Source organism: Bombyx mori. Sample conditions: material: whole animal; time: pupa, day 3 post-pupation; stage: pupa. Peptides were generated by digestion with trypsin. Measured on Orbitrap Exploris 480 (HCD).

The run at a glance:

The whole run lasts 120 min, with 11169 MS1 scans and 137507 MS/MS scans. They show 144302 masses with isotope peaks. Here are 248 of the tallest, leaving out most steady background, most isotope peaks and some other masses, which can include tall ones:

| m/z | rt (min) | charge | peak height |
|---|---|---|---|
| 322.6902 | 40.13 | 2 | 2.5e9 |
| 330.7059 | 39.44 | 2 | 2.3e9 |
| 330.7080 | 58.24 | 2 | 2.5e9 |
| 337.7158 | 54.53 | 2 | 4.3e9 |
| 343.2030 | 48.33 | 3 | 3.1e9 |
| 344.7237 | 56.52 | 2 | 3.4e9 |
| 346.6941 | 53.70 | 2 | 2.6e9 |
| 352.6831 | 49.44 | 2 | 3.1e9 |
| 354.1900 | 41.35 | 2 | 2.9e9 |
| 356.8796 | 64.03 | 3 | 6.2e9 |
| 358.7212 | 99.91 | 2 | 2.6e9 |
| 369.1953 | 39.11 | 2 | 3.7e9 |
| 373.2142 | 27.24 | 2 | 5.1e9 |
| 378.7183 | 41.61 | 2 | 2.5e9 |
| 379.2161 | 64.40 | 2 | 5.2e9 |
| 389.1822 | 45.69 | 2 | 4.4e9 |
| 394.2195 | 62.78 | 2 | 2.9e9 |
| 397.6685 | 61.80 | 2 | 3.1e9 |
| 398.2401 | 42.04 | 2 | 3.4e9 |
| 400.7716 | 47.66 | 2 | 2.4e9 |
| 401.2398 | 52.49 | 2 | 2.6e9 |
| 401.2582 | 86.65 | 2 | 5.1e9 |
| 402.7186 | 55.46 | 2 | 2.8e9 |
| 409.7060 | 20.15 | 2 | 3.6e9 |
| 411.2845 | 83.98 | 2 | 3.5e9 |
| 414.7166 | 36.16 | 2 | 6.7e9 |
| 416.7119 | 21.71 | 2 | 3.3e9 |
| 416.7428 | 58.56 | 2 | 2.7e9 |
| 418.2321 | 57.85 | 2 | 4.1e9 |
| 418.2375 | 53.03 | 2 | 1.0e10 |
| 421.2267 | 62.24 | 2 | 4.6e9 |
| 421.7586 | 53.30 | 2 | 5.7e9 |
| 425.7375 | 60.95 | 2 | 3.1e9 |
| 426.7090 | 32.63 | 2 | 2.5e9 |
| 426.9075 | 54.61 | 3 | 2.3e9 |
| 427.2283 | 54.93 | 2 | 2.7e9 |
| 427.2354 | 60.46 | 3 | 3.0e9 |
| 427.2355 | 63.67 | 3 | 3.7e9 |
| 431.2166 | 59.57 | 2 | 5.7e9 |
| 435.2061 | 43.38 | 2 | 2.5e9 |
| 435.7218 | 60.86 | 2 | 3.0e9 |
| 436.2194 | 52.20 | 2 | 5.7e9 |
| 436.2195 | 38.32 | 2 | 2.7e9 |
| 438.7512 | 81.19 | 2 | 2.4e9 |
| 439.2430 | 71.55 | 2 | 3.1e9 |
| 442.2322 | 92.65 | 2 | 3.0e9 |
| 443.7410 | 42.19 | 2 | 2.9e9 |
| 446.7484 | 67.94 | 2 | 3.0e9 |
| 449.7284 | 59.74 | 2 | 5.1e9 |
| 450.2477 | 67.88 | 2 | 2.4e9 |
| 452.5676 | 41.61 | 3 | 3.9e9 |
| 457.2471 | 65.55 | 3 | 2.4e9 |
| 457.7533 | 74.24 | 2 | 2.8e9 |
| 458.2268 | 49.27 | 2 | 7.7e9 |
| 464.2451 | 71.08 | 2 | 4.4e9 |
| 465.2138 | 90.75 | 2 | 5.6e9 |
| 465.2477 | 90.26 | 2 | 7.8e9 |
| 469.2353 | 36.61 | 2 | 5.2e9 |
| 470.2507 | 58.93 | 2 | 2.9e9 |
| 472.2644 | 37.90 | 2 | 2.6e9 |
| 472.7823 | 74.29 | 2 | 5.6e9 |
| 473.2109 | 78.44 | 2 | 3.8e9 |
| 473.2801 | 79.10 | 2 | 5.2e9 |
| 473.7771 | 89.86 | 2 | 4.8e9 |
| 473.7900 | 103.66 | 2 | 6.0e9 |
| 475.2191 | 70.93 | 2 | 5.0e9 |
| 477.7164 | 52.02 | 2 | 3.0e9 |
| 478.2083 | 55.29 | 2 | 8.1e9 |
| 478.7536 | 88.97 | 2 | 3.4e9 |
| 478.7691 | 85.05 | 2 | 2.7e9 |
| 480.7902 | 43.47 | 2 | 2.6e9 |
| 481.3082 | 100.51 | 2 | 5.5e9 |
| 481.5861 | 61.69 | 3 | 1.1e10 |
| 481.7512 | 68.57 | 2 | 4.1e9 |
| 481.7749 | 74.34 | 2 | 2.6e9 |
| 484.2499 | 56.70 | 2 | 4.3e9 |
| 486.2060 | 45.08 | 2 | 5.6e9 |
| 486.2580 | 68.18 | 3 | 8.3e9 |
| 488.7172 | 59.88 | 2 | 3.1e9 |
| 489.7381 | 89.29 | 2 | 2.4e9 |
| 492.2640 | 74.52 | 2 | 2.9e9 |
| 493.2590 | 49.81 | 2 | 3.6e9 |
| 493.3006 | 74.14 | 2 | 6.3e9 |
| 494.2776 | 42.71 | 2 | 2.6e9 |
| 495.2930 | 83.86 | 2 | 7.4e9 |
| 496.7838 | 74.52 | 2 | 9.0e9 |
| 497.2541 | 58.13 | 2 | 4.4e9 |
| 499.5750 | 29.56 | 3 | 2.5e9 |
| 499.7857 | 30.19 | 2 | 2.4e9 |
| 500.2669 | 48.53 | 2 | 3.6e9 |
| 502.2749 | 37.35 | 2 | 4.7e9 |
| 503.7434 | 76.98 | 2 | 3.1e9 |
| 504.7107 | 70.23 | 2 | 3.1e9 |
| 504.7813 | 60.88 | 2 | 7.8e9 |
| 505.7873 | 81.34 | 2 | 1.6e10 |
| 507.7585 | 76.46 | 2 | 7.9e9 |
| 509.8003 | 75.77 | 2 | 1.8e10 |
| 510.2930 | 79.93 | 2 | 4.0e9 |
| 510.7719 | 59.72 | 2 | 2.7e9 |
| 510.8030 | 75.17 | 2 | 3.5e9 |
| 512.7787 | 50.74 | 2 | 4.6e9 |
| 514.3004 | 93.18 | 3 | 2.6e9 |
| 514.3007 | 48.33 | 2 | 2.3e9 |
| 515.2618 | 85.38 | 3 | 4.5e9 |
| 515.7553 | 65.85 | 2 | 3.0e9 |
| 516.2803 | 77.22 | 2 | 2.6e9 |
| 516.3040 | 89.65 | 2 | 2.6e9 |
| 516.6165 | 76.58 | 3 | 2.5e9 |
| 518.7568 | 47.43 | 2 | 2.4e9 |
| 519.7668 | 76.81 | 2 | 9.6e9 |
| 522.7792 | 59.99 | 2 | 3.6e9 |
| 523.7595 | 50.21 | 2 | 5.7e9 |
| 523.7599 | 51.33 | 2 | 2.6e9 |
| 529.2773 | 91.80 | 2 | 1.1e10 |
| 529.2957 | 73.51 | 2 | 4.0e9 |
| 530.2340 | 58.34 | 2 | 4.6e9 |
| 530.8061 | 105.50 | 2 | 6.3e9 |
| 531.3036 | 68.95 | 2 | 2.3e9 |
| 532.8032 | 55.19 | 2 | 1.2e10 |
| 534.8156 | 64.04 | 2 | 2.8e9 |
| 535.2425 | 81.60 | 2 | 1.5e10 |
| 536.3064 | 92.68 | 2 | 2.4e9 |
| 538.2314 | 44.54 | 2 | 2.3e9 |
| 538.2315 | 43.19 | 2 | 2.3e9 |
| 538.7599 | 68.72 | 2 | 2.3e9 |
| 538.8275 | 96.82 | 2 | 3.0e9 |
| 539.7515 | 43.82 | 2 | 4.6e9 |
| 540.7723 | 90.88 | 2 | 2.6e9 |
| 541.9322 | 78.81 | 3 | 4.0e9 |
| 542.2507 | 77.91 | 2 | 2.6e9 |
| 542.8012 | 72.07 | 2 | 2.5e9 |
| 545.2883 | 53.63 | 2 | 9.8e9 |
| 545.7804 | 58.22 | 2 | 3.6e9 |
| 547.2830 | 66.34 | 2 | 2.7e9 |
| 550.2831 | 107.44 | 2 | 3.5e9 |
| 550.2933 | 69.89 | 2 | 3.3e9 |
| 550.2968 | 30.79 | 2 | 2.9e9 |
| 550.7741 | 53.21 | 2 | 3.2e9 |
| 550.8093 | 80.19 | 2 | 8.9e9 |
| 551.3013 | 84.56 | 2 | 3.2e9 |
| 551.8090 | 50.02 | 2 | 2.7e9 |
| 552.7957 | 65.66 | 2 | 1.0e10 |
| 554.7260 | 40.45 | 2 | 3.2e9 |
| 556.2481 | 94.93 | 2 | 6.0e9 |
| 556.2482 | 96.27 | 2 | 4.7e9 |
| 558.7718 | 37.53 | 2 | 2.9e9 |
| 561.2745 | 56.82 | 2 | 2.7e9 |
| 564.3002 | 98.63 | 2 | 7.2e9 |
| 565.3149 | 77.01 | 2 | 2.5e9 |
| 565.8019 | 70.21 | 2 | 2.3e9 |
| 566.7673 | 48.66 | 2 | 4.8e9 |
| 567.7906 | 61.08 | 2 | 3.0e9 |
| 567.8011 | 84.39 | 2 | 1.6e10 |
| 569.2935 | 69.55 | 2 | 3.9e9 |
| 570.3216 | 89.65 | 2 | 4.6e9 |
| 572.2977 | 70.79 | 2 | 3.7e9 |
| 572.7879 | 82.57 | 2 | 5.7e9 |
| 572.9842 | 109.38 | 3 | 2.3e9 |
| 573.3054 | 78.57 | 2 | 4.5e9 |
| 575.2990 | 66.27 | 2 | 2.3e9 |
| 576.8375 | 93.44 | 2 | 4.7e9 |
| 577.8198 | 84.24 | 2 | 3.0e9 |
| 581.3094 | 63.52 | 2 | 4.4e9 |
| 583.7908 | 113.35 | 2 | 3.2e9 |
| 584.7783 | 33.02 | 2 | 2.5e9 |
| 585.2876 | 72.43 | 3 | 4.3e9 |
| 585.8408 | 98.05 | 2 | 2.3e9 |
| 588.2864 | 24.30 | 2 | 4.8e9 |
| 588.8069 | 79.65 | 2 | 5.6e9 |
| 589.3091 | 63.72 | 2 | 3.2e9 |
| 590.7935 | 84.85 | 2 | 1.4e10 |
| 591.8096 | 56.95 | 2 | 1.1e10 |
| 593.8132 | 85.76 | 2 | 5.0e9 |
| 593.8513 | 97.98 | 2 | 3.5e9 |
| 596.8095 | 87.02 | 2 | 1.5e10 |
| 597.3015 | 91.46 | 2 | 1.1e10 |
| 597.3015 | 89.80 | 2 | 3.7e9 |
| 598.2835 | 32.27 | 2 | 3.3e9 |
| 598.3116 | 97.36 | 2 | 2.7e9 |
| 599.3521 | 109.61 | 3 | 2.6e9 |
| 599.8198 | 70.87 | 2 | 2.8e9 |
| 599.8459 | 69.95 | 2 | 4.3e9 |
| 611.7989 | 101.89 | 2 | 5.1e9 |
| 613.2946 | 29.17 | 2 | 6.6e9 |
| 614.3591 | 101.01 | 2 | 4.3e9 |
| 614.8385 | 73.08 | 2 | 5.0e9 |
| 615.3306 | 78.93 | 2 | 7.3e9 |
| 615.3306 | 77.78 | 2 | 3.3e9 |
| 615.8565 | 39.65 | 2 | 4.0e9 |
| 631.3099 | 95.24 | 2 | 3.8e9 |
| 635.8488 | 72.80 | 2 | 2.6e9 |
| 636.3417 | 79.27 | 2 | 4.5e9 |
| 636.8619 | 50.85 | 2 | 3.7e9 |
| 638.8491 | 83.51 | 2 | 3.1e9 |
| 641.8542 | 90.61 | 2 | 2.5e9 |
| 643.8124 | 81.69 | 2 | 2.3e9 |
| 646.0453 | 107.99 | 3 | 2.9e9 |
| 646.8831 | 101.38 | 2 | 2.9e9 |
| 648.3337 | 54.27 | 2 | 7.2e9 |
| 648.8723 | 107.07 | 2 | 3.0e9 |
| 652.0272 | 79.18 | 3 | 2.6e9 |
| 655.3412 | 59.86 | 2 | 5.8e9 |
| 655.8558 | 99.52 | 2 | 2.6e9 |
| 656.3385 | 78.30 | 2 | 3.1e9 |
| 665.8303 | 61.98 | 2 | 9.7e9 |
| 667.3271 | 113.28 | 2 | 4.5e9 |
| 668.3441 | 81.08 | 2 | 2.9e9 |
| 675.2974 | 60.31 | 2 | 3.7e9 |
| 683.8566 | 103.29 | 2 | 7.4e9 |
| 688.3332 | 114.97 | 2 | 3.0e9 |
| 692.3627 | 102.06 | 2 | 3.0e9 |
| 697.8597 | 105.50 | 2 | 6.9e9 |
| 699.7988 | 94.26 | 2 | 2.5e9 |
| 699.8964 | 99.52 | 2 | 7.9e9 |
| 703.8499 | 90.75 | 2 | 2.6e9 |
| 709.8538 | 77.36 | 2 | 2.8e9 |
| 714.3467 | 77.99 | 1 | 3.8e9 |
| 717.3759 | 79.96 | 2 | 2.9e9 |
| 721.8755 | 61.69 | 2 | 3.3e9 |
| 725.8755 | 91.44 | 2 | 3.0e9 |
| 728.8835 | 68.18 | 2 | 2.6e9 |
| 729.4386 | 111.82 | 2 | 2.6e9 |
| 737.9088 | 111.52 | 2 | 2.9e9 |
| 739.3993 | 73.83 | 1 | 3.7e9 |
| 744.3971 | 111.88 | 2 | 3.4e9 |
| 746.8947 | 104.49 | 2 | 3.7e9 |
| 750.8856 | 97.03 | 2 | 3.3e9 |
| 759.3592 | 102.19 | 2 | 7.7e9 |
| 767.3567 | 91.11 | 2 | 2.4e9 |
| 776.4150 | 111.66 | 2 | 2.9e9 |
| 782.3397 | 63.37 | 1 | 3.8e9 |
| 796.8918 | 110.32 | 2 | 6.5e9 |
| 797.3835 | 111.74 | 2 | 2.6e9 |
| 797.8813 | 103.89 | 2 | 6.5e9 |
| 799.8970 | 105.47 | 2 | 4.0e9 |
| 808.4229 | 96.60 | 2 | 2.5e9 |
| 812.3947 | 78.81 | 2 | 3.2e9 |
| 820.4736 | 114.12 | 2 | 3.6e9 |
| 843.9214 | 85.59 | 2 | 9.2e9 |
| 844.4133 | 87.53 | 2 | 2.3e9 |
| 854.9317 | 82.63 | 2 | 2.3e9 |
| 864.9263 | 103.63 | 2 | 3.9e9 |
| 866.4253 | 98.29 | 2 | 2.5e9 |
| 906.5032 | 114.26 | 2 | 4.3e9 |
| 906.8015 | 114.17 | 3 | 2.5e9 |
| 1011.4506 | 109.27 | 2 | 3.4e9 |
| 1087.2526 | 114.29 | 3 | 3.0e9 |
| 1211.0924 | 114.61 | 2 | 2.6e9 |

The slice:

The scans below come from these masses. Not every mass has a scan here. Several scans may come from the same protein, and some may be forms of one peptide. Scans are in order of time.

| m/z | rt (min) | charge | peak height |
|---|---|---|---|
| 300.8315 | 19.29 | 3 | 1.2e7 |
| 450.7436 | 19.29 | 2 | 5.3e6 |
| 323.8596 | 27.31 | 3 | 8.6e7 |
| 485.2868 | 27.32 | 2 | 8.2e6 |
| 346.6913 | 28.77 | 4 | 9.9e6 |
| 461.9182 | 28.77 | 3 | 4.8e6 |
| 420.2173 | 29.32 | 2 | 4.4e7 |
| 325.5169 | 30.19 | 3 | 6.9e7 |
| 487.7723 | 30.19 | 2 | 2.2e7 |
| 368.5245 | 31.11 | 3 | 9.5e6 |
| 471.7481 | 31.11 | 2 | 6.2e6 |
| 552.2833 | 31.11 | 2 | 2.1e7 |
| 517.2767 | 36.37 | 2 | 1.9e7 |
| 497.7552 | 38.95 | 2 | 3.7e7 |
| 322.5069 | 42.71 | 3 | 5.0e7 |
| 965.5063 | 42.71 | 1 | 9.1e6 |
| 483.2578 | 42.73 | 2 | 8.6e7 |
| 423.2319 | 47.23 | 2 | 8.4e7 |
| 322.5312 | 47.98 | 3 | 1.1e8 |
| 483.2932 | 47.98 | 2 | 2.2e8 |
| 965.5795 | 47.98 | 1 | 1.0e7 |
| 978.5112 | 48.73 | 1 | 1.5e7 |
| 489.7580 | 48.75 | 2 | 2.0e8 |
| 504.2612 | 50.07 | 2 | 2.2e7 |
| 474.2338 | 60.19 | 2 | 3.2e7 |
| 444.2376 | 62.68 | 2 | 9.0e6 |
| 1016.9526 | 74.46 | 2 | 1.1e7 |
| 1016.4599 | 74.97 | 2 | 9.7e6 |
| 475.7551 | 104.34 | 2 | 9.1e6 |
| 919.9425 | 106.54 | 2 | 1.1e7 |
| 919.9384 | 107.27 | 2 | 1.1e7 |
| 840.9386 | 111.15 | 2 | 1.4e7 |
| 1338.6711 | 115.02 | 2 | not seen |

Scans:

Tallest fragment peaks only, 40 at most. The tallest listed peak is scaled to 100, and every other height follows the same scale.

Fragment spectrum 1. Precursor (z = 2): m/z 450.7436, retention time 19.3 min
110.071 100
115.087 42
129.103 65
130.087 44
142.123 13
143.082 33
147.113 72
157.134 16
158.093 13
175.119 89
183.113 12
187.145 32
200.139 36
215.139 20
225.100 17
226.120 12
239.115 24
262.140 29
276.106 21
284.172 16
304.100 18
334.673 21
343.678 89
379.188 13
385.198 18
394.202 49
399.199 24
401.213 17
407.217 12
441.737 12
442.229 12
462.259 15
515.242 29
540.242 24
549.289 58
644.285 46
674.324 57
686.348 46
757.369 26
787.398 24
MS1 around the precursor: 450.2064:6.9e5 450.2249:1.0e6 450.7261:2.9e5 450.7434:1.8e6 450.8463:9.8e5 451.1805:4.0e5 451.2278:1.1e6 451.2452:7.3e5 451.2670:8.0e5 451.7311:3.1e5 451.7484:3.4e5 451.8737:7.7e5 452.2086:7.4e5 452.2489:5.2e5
Explained peaks:
  147.113 y1
  262.140 y2
  462.259 y4
  549.289 y5
  686.348 y6
  343.678 y6(2+)
  787.398 y7
  394.202 y7(2+)
  215.139 b2
  129.103 y1-H2O
  130.087 y1-NH3
  334.673 y6-H2O(2+)
  385.198 y7-H2O(2+)
  187.145 a2
  441.737 p-H2O(2+)
  442.229 p-NH3(2+)
  225.100 int. HS
  239.115 int. TH
  110.071 immonium H
Sequence: LTHSSIDK (confident)

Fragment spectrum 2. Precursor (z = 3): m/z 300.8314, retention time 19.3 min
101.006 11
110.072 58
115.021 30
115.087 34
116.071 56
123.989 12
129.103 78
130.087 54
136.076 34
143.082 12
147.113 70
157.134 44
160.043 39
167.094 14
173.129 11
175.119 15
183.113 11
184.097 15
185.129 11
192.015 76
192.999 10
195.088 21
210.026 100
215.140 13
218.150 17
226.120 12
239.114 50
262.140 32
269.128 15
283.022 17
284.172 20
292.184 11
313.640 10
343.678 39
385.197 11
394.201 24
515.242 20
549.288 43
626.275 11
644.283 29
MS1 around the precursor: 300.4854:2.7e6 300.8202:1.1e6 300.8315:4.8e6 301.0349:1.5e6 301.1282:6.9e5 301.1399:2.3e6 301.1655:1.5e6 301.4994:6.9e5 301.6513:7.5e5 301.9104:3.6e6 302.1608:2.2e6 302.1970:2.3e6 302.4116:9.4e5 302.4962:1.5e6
Same neutral mass as scan 1, at another charge and at about the same time. Shared peaks include scan 1's b2, y1, y2, y5, y6(2+) and y7(2+).
Explained peaks:
  147.113 y1
  262.140 y2
  549.288 y5
  343.678 y6(2+)
  394.201 y7(2+)
  215.140 b2
  129.103 y1-H2O
  130.087 y1-NH3
  385.197 y7-H2O(2+)
  110.072 immonium H
Sequence: LTHSSIDK (confident)

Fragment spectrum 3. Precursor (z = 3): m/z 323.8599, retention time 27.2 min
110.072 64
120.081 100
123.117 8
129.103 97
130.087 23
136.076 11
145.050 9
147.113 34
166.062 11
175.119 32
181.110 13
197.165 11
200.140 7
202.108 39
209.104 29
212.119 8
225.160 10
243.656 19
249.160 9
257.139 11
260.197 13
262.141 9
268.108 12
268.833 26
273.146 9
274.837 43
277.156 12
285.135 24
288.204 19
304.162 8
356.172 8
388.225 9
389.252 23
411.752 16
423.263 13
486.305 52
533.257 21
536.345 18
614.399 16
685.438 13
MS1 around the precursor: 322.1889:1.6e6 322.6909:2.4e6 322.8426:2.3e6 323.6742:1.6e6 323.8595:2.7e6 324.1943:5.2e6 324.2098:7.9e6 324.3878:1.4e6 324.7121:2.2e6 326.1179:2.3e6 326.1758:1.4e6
Explained peaks:
  175.119 y1
  288.204 y2
  389.252 y3
  486.305 y4
  243.656 y4(2+)
  614.399 y5
  685.438 y6
  411.752 y7(2+)
  274.837 y7(3+)
  285.135 b2
  356.172 b3
  257.139 a2
  181.110 int. HA-CO
  200.140 int. AK
  209.104 int. HA
  110.072 immonium H
  120.081 immonium F
Sequence: FHAKPTLR (confident)

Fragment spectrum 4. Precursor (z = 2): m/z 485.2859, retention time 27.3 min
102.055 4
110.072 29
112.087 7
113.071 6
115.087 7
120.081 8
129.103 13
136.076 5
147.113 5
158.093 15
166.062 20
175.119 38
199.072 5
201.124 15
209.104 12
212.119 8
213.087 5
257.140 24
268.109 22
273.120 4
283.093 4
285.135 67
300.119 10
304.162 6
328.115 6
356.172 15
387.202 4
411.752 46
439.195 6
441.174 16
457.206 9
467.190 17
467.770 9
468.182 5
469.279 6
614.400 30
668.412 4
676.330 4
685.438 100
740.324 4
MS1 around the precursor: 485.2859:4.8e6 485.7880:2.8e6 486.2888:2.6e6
The same neutral mass as scan 3, in a different charge state and at about the same time. The peaks in common include that scan's b2, b3, y1, y5, y6 and y7(2+).
Explained peaks:
  175.119 y1
  614.400 y5
  685.438 y6
  411.752 y7(2+)
  285.135 b2
  356.172 b3
  158.093 y1-NH3
  469.279 y4-NH3
  668.412 y6-NH3
  257.140 a2
  209.104 int. HA
  110.072 immonium H
  112.087 immonium R-NH3
  120.081 immonium F
Sequence: FHAKPTLR (confident)

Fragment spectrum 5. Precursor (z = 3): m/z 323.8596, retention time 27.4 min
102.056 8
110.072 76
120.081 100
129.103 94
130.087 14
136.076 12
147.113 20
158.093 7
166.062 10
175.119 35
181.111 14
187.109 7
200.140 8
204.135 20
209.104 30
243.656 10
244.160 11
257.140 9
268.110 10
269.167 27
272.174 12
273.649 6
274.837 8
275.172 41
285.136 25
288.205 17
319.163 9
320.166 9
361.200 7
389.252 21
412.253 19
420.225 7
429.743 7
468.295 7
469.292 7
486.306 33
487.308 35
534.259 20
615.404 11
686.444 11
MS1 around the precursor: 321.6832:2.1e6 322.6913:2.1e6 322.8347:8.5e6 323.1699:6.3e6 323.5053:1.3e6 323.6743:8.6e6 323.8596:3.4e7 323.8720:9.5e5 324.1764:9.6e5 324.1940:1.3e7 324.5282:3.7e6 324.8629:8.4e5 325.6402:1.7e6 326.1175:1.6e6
The same precursor as scan 3 and at about the same time. Shared peaks include scan 3's b2, y1, y2, y3, y4, y4(2+) and y7(3+).
Explained peaks:
  175.119 y1
  288.205 y2
  389.252 y3
  486.306 y4
  243.656 y4(2+)
  274.837 y7(3+)
  285.136 b2
  158.093 y1-NH3
  468.295 y4-H2O
  257.140 a2
  181.111 int. HA-CO
  200.140 int. AK
  209.104 int. HA
  110.072 immonium H
  120.081 immonium F
Sequence: FHAKPTLR (confident)

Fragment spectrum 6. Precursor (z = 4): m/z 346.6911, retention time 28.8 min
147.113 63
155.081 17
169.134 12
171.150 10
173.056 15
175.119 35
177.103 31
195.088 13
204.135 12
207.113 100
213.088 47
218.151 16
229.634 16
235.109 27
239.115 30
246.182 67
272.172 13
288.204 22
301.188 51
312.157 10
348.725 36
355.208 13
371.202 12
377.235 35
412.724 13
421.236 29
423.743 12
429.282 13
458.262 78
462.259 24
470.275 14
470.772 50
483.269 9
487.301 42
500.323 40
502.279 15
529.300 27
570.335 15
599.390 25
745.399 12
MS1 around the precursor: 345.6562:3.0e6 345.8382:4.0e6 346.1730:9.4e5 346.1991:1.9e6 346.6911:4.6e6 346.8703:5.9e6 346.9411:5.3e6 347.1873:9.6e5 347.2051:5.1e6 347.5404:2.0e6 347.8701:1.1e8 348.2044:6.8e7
Explained peaks:
  147.113 y1
  218.151 y2
  355.208 y3
  502.279 y4
  745.399 y6
  421.236 y7-NH3(2+)
Sequence: LTHSSIDKFHAK (fairly confident)

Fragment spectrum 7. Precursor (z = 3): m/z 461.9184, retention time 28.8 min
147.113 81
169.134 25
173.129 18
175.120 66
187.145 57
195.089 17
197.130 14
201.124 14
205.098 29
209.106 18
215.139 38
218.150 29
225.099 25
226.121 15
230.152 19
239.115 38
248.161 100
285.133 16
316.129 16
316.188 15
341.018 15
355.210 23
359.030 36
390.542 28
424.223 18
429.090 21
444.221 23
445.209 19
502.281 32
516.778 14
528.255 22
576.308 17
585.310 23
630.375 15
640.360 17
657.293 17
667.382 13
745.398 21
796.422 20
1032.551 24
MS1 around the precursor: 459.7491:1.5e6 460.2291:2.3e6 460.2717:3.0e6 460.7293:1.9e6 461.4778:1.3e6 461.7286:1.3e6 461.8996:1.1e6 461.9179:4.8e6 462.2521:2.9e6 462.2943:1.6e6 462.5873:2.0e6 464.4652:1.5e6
The same neutral mass as scan 6, at another charge and at about the same time. The peaks in common include scan 6's y1, y2, y3, y4 and y6.
Explained peaks:
  147.113 y1
  218.150 y2
  355.210 y3
  502.281 y4
  630.375 y5
  745.398 y6
  1032.551 y9
  516.778 y9(2+)
  585.310 y10(2+)
  390.542 y10(3+)
  424.223 y11(3+)
  215.139 b2
  201.124 y2-NH3
  576.308 y10-H2O(2+)
  197.130 b2-H2O
  187.145 a2
  528.255 int. DKFH
Sequence: LTHSSIDKFHAK (confident)

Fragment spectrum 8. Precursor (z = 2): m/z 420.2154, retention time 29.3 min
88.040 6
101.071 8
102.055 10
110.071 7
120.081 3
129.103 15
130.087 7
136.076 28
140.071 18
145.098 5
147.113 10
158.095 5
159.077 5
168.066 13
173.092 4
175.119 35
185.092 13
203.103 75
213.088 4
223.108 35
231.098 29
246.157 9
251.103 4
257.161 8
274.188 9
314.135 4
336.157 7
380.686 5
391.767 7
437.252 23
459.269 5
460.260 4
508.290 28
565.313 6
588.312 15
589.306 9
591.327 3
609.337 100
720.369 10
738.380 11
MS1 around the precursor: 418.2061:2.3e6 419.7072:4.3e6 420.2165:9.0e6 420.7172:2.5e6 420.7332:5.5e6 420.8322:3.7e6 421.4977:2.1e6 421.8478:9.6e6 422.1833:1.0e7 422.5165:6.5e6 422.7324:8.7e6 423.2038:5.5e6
Explained peaks:
  175.119 y1
  274.188 y2
  437.252 y3
  508.290 y4
  609.337 y5
  738.380 y6
  231.098 b2
  158.095 y1-NH3
  257.161 y2-NH3
  591.327 y5-H2O
  720.369 y6-H2O
  213.088 b2-H2O
  314.135 b3-H2O
  203.103 a2
  145.098 int. TA-CO
  173.092 int. TA
  336.157 int. TAY
  102.055 immonium E
  136.076 immonium Y
Sequence: TETAYVR (confident)

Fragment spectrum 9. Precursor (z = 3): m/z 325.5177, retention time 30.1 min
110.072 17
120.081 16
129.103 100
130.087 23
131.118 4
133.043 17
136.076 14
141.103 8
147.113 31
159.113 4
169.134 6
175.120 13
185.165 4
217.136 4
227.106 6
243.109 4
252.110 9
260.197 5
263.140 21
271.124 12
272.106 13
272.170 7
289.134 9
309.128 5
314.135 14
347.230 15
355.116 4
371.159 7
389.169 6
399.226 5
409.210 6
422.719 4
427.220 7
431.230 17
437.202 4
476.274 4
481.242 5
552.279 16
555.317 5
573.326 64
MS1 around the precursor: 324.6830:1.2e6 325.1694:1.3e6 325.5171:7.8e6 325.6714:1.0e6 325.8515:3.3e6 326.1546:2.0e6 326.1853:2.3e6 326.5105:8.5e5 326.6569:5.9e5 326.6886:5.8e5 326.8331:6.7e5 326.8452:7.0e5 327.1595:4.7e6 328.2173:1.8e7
Explained peaks:
  147.113 y1
  260.197 y2
  347.230 y3
  476.274 y4
  573.326 y5
  431.230 y7(2+)
  129.103 y1-H2O
  130.087 y1-NH3
  555.317 y5-H2O
  422.719 y7-NH3(2+)
  314.135 int. PES
  427.220 int. PESL
  133.043 immonium C(cam)
Sequence: LC[+57.0215]KPESLK (confident)

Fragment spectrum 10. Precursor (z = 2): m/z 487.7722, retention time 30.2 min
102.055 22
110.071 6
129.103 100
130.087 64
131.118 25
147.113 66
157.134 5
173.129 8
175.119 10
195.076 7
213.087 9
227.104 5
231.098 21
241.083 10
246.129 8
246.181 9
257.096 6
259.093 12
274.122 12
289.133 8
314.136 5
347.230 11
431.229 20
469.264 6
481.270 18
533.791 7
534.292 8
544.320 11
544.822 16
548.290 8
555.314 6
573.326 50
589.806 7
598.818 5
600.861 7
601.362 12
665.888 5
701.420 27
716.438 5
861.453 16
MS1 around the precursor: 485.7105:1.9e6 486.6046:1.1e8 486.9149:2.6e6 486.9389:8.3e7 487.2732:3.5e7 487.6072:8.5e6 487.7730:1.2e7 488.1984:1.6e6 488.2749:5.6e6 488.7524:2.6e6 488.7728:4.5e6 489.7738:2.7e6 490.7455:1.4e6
The same neutral mass as scan 9, at another charge and at about the same time. The peaks in common include scan 9's y1, y3, y5 and y7(2+).
Explained peaks:
  147.113 y1
  347.230 y3
  573.326 y5
  701.420 y6
  861.453 y7
  431.229 y7(2+)
  274.122 b2
  129.103 y1-H2O
  130.087 y1-NH3
  555.314 y5-H2O
  246.129 a2
  227.104 int. PE
  289.133 int. C[+57.0215]K
  314.136 int. PES
  102.055 immonium E
Sequence: LC[+57.0215]KPESLK (confident)

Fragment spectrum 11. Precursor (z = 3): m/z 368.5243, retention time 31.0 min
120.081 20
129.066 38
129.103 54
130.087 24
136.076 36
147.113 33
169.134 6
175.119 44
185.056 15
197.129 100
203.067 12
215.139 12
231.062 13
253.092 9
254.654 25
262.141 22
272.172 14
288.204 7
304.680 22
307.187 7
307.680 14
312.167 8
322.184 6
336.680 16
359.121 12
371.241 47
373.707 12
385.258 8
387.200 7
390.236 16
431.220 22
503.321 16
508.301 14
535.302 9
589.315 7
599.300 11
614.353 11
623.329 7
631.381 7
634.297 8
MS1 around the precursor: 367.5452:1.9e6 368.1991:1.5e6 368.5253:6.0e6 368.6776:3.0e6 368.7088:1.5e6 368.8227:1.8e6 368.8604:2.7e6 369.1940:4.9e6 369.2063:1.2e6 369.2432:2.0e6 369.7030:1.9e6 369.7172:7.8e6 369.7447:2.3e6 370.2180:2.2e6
Explained peaks:
  147.113 y1
  262.141 y2
  390.236 y3
  503.321 y4
  631.381 y5
  373.707 y6(2+)
  431.220 y7(2+)
  129.103 y1-H2O
  130.087 y1-NH3
  614.353 y5-NH3
  307.187 y5-H2O(2+)
  307.680 y5-NH3(2+)
  215.139 a2
  359.121 int. DDQ
Sequence: EIDDQIKDK (confident)

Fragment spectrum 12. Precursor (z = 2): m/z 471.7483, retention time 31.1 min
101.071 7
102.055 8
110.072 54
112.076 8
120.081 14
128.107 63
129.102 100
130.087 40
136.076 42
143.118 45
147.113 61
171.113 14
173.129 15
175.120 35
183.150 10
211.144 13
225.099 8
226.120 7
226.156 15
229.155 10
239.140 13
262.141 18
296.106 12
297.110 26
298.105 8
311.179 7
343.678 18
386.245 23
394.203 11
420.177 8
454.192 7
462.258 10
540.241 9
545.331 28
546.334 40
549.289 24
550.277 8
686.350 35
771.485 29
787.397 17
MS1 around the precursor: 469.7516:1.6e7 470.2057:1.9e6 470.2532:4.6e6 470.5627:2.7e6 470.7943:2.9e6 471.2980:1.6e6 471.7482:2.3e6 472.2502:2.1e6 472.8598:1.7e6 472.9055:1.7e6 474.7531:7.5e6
Compared with scan 1, this peptide measures about 42.01 Da heavier. Recurring here: scan 1's y1, y2, y4, y5, y6, y6(2+) and y7.
Explained peaks:
  147.113 y1
  262.141 y2
  462.258 y4
  549.289 y5
  686.350 y6
  343.678 y6(2+)
  787.397 y7
  129.102 y1-H2O
  130.087 y1-NH3
  239.140 b2-H2O
  128.107 a1
  229.155 a2
  225.099 int. HS
  110.072 immonium H
Sequence: [+42.0106]-LTHSSIDK (fairly confident)

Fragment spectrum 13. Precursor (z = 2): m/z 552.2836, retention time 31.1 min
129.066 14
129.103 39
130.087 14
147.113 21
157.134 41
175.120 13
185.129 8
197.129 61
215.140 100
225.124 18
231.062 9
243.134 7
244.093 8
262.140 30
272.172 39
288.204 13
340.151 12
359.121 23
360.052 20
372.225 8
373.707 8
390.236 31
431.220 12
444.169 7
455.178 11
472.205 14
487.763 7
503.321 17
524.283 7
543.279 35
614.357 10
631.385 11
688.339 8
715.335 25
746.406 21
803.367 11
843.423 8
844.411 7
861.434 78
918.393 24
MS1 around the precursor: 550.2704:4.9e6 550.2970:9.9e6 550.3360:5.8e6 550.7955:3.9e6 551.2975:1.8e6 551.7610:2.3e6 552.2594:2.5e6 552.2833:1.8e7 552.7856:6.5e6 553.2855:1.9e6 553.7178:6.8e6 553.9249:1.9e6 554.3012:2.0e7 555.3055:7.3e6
The same neutral mass as scan 11, at another charge and at about the same time. Shared peaks include scan 11's y1, y2, y3, y4, y5, y6(2+) and y7(2+).
Explained peaks:
  147.113 y1
  262.140 y2
  390.236 y3
  503.321 y4
  631.385 y5
  746.406 y6
  373.707 y6(2+)
  861.434 y7
  431.220 y7(2+)
  487.763 y8(2+)
  243.134 b2
  129.103 y1-H2O
  130.087 y1-NH3
  372.225 y3-H2O
  614.357 y5-NH3
  843.423 y7-H2O
  844.411 y7-NH3
  225.124 b2-H2O
  340.151 b3-H2O
  455.178 b4-H2O
  215.140 a2
  543.279 p-H2O(2+)
  231.062 int. DD
  244.093 int. DQ
  359.121 int. DDQ
  472.205 int. IDDQ
Sequence: EIDDQIKDK (confident)

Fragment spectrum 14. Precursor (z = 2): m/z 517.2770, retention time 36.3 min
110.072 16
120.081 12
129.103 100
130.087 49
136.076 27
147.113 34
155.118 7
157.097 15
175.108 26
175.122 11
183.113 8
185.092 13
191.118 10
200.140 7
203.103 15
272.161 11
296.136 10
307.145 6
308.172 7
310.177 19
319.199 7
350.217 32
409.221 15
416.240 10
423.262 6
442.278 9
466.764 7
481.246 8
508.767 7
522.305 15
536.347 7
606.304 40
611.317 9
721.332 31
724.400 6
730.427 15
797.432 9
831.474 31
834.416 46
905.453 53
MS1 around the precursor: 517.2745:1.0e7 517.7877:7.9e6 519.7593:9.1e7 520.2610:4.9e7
Explained peaks:
  175.122 y1
  606.304 y5
  721.332 y6
  834.416 y7
  905.453 y8
  200.140 b2
  183.113 b2-NH3
  508.767 p-NH3(2+)
Sequence: KALDGLC[+57.0215]TR (confident)

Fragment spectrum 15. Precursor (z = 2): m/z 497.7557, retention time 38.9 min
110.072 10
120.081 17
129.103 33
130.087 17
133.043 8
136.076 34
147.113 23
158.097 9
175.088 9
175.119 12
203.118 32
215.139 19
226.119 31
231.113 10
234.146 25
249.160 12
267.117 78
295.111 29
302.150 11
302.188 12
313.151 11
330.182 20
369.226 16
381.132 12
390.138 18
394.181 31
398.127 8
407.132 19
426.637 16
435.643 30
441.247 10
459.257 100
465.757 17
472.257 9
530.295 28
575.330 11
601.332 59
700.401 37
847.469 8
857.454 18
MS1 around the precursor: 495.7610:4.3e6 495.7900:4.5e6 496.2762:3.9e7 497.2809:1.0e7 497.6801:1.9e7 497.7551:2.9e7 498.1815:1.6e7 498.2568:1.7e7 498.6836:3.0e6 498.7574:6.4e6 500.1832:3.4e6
Explained peaks:
  147.113 y1
  234.146 y2
  459.257 y4
  530.295 y5
  601.332 y6
  700.401 y7
  847.469 y8
  295.111 b2
  394.181 b3
  129.103 y1-H2O
  130.087 y1-NH3
  441.247 y4-H2O
  231.113 b2-CH4SO
  330.182 b3-CH4SO
  472.257 b5-CH4SO
  267.117 a2
  465.757 p-CH4SO(2+)
  226.119 int. PQ
  313.151 int. PQS
  120.081 immonium F
Sequence: M[+15.9949]FVAAPQSK (confident)

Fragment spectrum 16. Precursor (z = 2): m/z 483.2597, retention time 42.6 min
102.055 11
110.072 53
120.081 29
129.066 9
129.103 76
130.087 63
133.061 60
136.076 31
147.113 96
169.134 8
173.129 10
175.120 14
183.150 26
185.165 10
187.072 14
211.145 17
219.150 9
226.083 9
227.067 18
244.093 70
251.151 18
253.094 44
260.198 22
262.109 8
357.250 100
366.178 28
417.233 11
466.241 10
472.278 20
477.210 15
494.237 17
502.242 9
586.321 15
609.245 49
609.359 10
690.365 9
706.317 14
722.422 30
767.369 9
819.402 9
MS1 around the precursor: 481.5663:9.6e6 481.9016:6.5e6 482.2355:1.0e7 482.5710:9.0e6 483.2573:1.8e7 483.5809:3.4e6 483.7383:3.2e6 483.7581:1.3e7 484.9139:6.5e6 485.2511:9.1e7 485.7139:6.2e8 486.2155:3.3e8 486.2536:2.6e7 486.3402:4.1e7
Explained peaks:
  147.113 y1
  260.198 y2
  357.250 y3
  472.278 y4
  722.422 y6
  244.093 b2
  494.237 b4
  706.317 b6
  819.402 b7
  129.103 y1-H2O
  130.087 y1-NH3
  417.233 y7-NH3(2+)
  226.083 b2-H2O
  227.067 b2-NH3
  477.210 b4-NH3
  466.241 a4
  183.150 int. PL-CO
  211.145 int. PL
  251.151 int. LH
  253.094 int. HD
  366.178 int. LHD
  110.072 immonium H
Sequence: DQLHDPLK (fairly confident)

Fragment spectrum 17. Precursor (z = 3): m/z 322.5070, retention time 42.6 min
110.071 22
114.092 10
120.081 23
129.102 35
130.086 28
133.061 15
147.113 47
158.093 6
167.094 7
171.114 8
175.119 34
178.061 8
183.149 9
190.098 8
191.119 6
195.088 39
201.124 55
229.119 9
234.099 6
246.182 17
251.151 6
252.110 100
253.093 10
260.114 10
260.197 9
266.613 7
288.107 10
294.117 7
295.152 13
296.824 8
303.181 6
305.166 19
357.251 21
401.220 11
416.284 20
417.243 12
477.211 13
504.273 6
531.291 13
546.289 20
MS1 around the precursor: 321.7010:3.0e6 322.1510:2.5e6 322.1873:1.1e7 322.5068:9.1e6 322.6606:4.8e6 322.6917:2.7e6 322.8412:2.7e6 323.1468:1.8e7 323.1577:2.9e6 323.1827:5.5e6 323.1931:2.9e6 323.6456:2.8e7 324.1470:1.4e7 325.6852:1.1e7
The same neutral mass as scan 16, in a different charge state and at about the same time. Shared peaks include scan 16's y1, y2 and y3.
Explained peaks:
  147.113 y1
  260.197 y2
  357.251 y3
  305.166 y5(2+)
  129.102 y1-H2O
  130.086 y1-NH3
  477.211 b4-NH3
  110.071 immonium H
Sequence: DQLHDPLK (confident)

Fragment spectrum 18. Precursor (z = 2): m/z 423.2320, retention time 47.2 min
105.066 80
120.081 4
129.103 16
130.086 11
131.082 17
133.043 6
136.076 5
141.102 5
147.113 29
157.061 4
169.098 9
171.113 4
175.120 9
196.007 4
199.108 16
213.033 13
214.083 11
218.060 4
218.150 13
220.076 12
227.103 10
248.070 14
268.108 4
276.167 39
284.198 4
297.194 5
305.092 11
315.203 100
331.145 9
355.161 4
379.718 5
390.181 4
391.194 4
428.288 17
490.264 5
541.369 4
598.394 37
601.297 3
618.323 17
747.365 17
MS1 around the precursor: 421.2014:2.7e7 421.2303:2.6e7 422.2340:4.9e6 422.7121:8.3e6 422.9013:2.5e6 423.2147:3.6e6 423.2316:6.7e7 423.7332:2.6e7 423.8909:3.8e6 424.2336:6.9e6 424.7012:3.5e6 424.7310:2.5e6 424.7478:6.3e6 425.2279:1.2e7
Explained peaks:
  147.113 y1
  218.150 y2
  315.203 y3
  428.288 y4
  541.369 y5
  598.394 y6
  379.718 y7(2+)
  248.070 b2
  305.092 b3
  129.103 y1-H2O
  130.086 y1-NH3
  297.194 y3-H2O
  220.076 a2
  141.102 int. PA-CO
  169.098 int. PA
  171.113 int. GL
  218.060 int. C[+57.0215]G
  284.198 int. GLL
  331.145 int. C[+57.0215]GL
  133.043 immonium C(cam)
Sequence: SC[+57.0215]GLLPAK (confident)

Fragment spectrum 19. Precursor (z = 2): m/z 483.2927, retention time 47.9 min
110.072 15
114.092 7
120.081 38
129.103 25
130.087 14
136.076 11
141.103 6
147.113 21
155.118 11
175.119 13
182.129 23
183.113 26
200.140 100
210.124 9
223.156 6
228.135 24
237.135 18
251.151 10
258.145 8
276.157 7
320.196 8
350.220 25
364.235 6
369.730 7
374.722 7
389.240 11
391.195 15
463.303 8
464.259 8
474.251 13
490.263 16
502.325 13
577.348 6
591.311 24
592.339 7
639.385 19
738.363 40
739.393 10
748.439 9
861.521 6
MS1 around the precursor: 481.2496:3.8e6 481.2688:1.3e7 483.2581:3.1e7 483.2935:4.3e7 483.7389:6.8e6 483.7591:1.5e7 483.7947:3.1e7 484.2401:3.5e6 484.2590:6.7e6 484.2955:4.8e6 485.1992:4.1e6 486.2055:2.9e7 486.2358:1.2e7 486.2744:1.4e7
Explained peaks:
  147.113 y1
  276.157 y2
  389.240 y3
  502.325 y4
  639.385 y5
  320.196 y5(2+)
  369.730 y6(2+)
  228.135 b2
  464.259 b4
  577.348 b5
  129.103 y1-H2O
  130.087 y1-NH3
  258.145 y2-H2O
  210.124 b2-H2O
  200.140 a2
  223.156 int. HI-CO
  237.135 int. VH
  251.151 int. HI
  350.220 int. IVH
  364.235 int. HII
  463.303 int. IVHI
  110.072 immonium H
Sequence: NIVHIIEK (fairly confident) / NLVHLLEK (doubtful)

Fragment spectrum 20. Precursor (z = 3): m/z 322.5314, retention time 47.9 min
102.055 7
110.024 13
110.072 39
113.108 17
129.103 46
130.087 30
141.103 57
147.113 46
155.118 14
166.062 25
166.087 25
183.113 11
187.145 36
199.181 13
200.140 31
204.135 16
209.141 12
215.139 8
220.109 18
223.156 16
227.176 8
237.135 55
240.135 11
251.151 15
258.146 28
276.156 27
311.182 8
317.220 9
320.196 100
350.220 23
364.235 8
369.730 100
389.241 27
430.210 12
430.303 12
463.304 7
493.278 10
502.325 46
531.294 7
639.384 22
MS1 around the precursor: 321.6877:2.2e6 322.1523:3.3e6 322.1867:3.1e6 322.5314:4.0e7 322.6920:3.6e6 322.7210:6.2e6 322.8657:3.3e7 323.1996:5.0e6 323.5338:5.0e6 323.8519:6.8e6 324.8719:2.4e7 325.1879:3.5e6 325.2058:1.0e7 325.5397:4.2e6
The same neutral mass as scan 19, in a different charge state and at about the same time. Shared peaks include that scan's y1, y2, y3, y4, y5, y5(2+) and y6(2+).
Explained peaks:
  147.113 y1
  276.156 y2
  389.241 y3
  502.325 y4
  639.384 y5
  320.196 y5(2+)
  369.730 y6(2+)
  129.103 y1-H2O
  130.087 y1-NH3
  258.146 y2-H2O
  200.140 a2
  199.181 int. II-CO
  209.141 int. VH-CO
  223.156 int. HI-CO
  227.176 int. II
  237.135 int. VH
  251.151 int. HI
  350.220 int. IVH
  364.235 int. HII
  463.304 int. IVHI
  493.278 int. HIIE
  102.055 immonium E
  110.072 immonium H
Sequence: NIVHIIEK (fairly confident) / NLVHLLEK (doubtful)

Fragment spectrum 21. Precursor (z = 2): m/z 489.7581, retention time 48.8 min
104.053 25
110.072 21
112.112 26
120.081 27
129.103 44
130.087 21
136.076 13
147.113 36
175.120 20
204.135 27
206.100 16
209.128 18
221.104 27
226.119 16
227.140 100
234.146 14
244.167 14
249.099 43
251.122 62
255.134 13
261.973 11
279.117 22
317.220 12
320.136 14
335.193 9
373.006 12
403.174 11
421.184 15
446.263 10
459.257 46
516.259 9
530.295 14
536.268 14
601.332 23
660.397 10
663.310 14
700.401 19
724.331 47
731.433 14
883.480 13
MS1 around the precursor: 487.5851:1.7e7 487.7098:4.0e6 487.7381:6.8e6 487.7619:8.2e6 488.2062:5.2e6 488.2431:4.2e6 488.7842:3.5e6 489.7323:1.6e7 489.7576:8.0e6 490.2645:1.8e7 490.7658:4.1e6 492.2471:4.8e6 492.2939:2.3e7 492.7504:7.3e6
Against scan 15, the neutral mass is about 16.00 Da lighter. Shared peaks include scan 15's y1, y2, y4, y5, y6 and y7. Shifted by that mass: scan 15's b2 to 279.117.
Explained peaks:
  147.113 y1
  234.146 y2
  459.257 y4
  530.295 y5
  601.332 y6
  700.401 y7
  279.117 b2
  129.103 y1-H2O
  130.087 y1-NH3
  251.122 a2
  104.053 immonium M
  120.081 immonium F
Sequence: MFVAAPQSK (confident)

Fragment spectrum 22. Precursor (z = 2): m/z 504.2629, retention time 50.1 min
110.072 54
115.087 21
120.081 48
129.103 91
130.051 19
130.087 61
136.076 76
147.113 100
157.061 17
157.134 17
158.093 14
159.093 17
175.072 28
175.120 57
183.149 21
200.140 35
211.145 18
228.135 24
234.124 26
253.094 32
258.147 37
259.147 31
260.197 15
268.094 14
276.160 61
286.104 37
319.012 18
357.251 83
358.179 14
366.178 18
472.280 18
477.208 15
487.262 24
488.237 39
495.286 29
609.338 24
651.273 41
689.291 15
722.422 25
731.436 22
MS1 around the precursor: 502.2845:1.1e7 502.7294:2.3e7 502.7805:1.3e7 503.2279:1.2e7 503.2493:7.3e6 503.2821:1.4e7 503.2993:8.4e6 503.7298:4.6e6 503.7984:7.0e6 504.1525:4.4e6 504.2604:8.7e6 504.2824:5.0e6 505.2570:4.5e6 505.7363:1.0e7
Relative to scan 16, this peptide measures about 42.01 Da heavier. Recurring here: that scan's y1, y2, y3, y4 and y6. Shifted by that mass: that scan's b2 to 286.104.
Explained peaks:
  147.113 y1
  260.197 y2
  357.251 y3
  472.280 y4
  609.338 y5
  722.422 y6
  286.104 b2
  651.273 b5
  129.103 y1-H2O
  130.087 y1-NH3
  268.094 b2-H2O
  130.051 a1
  366.178 int. LHD
  110.072 immonium H
Sequence: [+42.0106]-DQLHDPLK (fairly confident)

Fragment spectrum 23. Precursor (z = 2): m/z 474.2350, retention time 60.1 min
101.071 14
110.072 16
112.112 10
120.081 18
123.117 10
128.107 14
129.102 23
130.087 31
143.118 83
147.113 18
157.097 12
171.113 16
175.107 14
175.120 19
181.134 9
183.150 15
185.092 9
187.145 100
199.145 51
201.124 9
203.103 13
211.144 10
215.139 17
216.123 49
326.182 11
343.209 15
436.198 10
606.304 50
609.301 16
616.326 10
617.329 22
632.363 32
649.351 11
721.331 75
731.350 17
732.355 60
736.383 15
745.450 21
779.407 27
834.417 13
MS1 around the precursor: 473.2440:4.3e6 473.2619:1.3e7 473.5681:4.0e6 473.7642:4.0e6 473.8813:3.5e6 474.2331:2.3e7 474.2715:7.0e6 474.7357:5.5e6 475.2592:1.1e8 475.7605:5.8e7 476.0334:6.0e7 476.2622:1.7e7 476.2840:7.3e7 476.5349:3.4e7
Against scan 14, the neutral mass is about 86.08 Da lighter. Recurring here: that scan's y1, y5, y6 and y7.
Explained peaks:
  175.120 y1
  436.198 y3
  606.304 y5
  721.331 y6
  834.417 y7
  199.145 a2
Sequence: [+42.0106]-ALDGLC[+57.0215]TR (fairly confident)

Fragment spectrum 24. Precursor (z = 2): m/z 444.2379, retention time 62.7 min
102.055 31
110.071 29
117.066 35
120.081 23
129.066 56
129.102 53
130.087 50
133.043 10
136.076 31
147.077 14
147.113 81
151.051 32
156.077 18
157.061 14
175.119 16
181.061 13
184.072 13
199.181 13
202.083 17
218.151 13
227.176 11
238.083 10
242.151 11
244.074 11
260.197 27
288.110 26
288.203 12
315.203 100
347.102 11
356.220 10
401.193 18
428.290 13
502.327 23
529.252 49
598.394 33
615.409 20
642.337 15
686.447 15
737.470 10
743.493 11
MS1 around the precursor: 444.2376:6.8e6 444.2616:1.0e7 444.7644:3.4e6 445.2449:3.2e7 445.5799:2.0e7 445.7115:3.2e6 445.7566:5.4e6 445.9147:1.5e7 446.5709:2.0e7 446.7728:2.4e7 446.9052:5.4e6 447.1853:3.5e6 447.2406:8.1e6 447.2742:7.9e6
Compared with scan 18, the neutral mass is about 42.01 Da heavier. Recurring here: that scan's y1, y2, y3, y4 and y6. Moved by the same mass: that scan's b3 to 347.102.
Explained peaks:
  147.113 y1
  218.151 y2
  315.203 y3
  428.290 y4
  598.394 y6
  347.102 b3
  129.102 y1-H2O
  130.087 y1-NH3
  102.055 a1
  133.043 immonium C(cam)
Sequence: [+42.0106]-SC[+57.0215]GLLPAK (fairly confident)

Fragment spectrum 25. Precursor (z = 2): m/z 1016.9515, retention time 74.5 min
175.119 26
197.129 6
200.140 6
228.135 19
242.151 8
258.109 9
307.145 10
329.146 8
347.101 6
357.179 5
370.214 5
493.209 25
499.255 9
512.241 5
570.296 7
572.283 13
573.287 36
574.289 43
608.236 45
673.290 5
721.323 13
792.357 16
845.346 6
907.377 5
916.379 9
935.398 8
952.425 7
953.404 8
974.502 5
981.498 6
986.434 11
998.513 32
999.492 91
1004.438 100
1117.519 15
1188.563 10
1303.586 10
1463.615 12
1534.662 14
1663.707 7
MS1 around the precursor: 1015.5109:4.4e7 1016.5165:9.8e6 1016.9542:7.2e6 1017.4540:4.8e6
Explained peaks:
  307.145 y2
  493.209 y4
  608.236 y5
  721.323 y6
  792.357 y7
  907.377 y8
  1004.438 y9
  1117.519 y10
  1188.563 y11
  1303.586 y12
  1463.615 y13
  1534.662 y14
  1663.707 y15
  242.151 b3
  370.214 b4
  499.255 b5
  570.296 b6
  845.346 b8
  916.379 b9
  986.434 y9-H2O
  200.140 int. VQ-CO
  228.135 int. VQ
  258.109 int. QE
  329.146 int. QEA
  347.101 int. AC[+57.0215]D
  357.179 int. VQE
Sequence: AAVQEAC[+57.0215]DALPDALN[+0.9840]GEC[+57.0215]K (confident)

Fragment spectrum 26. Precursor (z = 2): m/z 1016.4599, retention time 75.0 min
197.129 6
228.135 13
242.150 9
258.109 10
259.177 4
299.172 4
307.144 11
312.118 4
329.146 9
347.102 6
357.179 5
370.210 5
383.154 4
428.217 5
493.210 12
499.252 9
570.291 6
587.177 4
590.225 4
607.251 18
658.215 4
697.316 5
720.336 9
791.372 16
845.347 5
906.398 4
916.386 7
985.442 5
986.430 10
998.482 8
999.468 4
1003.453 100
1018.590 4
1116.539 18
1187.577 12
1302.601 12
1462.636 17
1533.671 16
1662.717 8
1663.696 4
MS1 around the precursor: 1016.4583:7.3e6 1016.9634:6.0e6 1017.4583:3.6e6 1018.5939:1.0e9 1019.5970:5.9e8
Against scan 25, this peptide measures about 0.98 Da lighter. Shared peaks include that scan's b3, b4, b5, b6, b8, b9, y2 and y4. Shifted by that mass: that scan's y5 to 607.251, y6 to 720.336, y7 to 791.372, y8 to 906.398, y9 to 1003.453.
Explained peaks:
  307.144 y2
  493.210 y4
  607.251 y5
  720.336 y6
  791.372 y7
  906.398 y8
  1003.453 y9
  1116.539 y10
  1187.577 y11
  1302.601 y12
  1462.636 y13
  1533.671 y14
  1662.717 y15
  242.150 b3
  370.210 b4
  499.252 b5
  570.291 b6
  845.347 b8
  916.386 b9
  590.225 y5-NH3
  985.442 y9-H2O
  986.430 y9-NH3
  228.135 int. VQ
  258.109 int. QE
  299.172 int. AVQ
  329.146 int. QEA
  347.102 int. AC[+57.0215]D
  357.179 int. VQE
  428.217 int. AVQE
Sequence: AAVQEAC[+57.0215]DALPDALNGEC[+57.0215]K (confident)

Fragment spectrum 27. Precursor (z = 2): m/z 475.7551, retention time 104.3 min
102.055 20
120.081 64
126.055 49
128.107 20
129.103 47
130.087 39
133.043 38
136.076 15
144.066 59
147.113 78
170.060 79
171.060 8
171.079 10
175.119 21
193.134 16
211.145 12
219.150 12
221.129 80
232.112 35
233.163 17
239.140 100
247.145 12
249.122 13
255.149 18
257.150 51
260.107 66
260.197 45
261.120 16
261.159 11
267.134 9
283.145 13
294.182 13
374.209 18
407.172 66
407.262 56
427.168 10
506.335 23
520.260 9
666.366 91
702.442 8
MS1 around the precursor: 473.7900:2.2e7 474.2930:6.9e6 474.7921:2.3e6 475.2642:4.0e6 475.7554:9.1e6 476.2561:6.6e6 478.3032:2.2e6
Explained peaks:
  147.113 y1
  260.197 y2
  407.262 y3
  506.335 y4
  666.366 y5
  129.103 y1-H2O
  130.087 y1-NH3
  267.134 b2-H2O
  427.168 b3-H2O
  144.066 a1
  257.150 a2
  520.260 int. IC[+57.0215]VF
  102.055 immonium E
  120.081 immonium F
  133.043 immonium C(cam)
Sequence: [+42.0106]-EIC[+57.0215]VFLK (leaning)

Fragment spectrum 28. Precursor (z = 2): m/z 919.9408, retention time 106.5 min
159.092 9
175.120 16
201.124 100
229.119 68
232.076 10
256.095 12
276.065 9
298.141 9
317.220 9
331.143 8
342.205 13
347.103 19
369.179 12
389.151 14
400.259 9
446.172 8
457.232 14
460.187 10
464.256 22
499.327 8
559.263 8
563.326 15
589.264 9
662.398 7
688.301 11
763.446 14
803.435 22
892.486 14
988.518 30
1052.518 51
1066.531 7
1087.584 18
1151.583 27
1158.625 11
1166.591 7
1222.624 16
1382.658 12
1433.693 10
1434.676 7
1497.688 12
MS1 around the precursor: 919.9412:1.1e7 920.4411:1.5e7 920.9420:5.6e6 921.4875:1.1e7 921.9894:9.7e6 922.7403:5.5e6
Explained peaks:
  317.220 y3
  464.256 y4
  563.326 y5
  662.398 y6
  763.446 y7
  892.486 y8
  1052.518 y9
  1151.583 y10
  1222.624 y11
  1382.658 y12
  1497.688 y13
  229.119 b2
  342.205 b3
  457.232 b4
  688.301 b6
  400.259 y4-CH4SO
  499.327 y5-CH4SO
  988.518 y9-CH4SO
  1087.584 y10-CH4SO
  1158.625 y11-CH4SO
  1433.693 y13-CH4SO
  201.124 a2
  232.076 int. C[+57.0215]A
  276.065 int. DC[+57.0215]
  331.143 int. C[+57.0215]AV
  347.103 int. DC[+57.0215]A
  389.151 int. LDC[+57.0215]
  446.172 int. DC[+57.0215]AV
  460.187 int. LDC[+57.0215]A
Sequence: DILDC[+57.0215]AVC[+57.0215]ETVVM[+15.9949]AVK (confident)

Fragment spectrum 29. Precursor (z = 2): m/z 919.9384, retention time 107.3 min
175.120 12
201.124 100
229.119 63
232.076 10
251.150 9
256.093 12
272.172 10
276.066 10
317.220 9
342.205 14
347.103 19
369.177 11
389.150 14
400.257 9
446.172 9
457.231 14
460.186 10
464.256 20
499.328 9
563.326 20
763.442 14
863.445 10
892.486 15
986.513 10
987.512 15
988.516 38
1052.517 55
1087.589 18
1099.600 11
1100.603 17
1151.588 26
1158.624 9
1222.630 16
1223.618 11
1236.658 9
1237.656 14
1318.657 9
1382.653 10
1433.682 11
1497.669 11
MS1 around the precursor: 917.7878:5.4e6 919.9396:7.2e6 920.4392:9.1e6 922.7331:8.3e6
The same precursor as scan 28. Shared peaks include that scan's y5, y7, y8, y9, y10, y11, y12 and y13.
Explained peaks:
  317.220 y3
  464.256 y4
  563.326 y5
  763.442 y7
  892.486 y8
  1052.517 y9
  1151.588 y10
  1222.630 y11
  1382.653 y12
  1497.669 y13
  229.119 b2
  342.205 b3
  457.231 b4
  400.257 y4-CH4SO
  499.328 y5-CH4SO
  988.516 y9-CH4SO
  1087.589 y10-CH4SO
  1158.624 y11-CH4SO
  1318.657 y12-CH4SO
  1433.682 y13-CH4SO
  201.124 a2
  232.076 int. C[+57.0215]A
  276.066 int. DC[+57.0215]
  347.103 int. DC[+57.0215]A
  389.150 int. LDC[+57.0215]
  446.172 int. DC[+57.0215]AV
  460.186 int. LDC[+57.0215]A
Sequence: DILDC[+57.0215]AVC[+57.0215]ETVVM[+15.9949]AVK (confident)

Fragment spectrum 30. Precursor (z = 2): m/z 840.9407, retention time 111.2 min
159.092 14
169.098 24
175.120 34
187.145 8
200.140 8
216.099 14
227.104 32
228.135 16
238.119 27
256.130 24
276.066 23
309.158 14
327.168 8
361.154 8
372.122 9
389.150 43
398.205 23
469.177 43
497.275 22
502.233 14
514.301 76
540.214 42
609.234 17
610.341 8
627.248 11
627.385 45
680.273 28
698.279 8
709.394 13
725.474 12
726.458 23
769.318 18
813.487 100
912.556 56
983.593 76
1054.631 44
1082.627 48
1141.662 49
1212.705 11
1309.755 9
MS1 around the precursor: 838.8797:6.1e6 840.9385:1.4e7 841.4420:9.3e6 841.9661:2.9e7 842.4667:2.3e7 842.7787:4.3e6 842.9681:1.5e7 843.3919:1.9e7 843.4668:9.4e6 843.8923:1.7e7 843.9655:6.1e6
Explained peaks:
  175.120 y1
  514.301 y4
  627.385 y5
  726.458 y6
  813.487 y7
  912.556 y8
  983.593 y9
  1054.631 y10
  1141.662 y11
  1212.705 y12
  1309.755 y13
  372.122 b3
  469.177 b4
  540.214 b5
  627.248 b6
  698.279 b7
  769.318 b8
  497.275 y4-NH3
  609.234 b6-H2O
  680.273 b7-H2O
  169.098 int. PA
  227.104 int. EP
  238.119 int. PAS-H2O
  256.130 int. PAS
  327.168 int. PASA
  398.205 int. PASAA
Sequence: [-17.0265]-QMEPASAAVSVLPLER (fairly confident)

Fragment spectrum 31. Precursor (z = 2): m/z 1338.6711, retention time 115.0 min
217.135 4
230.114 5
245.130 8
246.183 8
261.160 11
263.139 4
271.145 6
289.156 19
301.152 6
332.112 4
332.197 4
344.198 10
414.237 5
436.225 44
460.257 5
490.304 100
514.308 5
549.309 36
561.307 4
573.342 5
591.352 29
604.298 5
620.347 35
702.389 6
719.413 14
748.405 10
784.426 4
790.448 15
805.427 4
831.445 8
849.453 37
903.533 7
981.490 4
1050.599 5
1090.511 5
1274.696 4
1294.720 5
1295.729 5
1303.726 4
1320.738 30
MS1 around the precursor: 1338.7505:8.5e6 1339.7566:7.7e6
Explained peaks:
  1090.511 y9
  604.298 b5
Sequence: [+42.0106]-YADLVISLLAQELDPSEVC[+57.0215]EELK (doubtful) / YADLVISLLAQELDPSEVC[+57.0215]EELK[+42.0106] (doubtful) / FFNLFERDSDSLIRSTLVM[+15.9949]QNK (doubtful)

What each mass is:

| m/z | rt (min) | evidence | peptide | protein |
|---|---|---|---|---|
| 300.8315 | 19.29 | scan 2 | LTHSSIDK | Saposin-like protein (E7E2K2) |
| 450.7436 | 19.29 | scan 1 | LTHSSIDK | Saposin-like protein (E7E2K2) |
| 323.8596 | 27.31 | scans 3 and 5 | FHAKPTLR | Saposin-like protein (E7E2K2) |
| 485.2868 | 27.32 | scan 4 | FHAKPTLR | Saposin-like protein (E7E2K2) |
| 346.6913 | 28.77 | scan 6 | LTHSSIDKFHAK | Saposin-like protein (E7E2K2) |
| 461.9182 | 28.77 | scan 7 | LTHSSIDKFHAK | Saposin-like protein (E7E2K2) |
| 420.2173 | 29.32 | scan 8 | TETAYVR | Saposin-like protein (E7E2K2) |
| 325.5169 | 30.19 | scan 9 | LC[+57.0215]KPESLK | Saposin-like protein (E7E2K2) |
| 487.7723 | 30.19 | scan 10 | LC[+57.0215]KPESLK | Saposin-like protein (E7E2K2) |
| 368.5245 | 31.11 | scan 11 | EIDDQIKDK | Saposin-like protein (E7E2K2) |
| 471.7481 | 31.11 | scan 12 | [+42.0106]-LTHSSIDK | Saposin-like protein (E7E2K2) |
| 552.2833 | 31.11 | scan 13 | EIDDQIKDK | Saposin-like protein (E7E2K2) |
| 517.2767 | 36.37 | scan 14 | KALDGLC[+57.0215]TR | Saposin-like protein (E7E2K2) |
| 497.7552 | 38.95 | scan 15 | M[+15.9949]FVAAPQSK | Saposin-like protein (E7E2K2) |
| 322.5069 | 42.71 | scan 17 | DQLHDPLK | Saposin-like protein (E7E2K2) |
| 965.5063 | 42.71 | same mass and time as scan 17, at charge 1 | DQLHDPLK | Saposin-like protein (E7E2K2) |
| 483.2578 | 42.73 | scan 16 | DQLHDPLK | Saposin-like protein (E7E2K2) |
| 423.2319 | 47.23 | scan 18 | SC[+57.0215]GLLPAK | Saposin-like protein (E7E2K2) |
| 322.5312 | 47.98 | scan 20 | NIVHIIEK | Saposin-like protein (E7E2K2) |
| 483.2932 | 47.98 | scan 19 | NIVHIIEK | Saposin-like protein (E7E2K2) |
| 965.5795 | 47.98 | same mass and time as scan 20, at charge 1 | NIVHIIEK | Saposin-like protein (E7E2K2) |
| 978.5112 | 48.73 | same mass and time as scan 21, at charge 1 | MFVAAPQSK | Saposin-like protein (E7E2K2) |
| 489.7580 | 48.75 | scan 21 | MFVAAPQSK | Saposin-like protein (E7E2K2) |
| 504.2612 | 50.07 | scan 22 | [+42.0106]-DQLHDPLK | Saposin-like protein (E7E2K2) |
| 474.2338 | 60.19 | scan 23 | [+42.0106]-ALDGLC[+57.0215]TR | Saposin-like protein (E7E2K2) |
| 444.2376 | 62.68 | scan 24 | [+42.0106]-SC[+57.0215]GLLPAK | Saposin-like protein (E7E2K2) |
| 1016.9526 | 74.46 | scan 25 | AAVQEAC[+57.0215]DALPDALN[+0.9840]GEC[+57.0215]K | Saposin-like protein (E7E2K2) |
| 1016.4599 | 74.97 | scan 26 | AAVQEAC[+57.0215]DALPDALNGEC[+57.0215]K | Saposin-like protein (E7E2K2) |
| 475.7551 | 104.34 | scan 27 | [+42.0106]-EIC[+57.0215]VFLK (uncertain) | Saposin-like protein (E7E2K2), if the peptide is right |
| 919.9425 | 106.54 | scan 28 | DILDC[+57.0215]AVC[+57.0215]ETVVM[+15.9949]AVK | Saposin-like protein (E7E2K2) |
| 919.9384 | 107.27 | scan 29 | DILDC[+57.0215]AVC[+57.0215]ETVVM[+15.9949]AVK | Saposin-like protein (E7E2K2) |
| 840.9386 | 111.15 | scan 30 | [-17.0265]-QMEPASAAVSVLPLER | Saposin-like protein (E7E2K2) |
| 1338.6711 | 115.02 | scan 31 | [+42.0106]-YADLVISLLAQELDPSEVC[+57.0215]EELK (only a guess) | Saposin-like protein (E7E2K2), if the peptide is right |

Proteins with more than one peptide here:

- Scans 1, 2, 3, 4, 5, 6, 7, 8, 9, 10, 11, 12, 13, 14, 15, 16, 17, 18, 19, 20, 21, 22, 23, 24, 25, 26, 28, 29 and 30: 15 peptides of Saposin-like protein (E7E2K2). These scans cover residues 523-547, 575-593, 666-674, 716-739, 796-804, 859-866, 873-888, 899-914 and 952-958 of its 965 residues. Scans 27 and 31 may belong here too.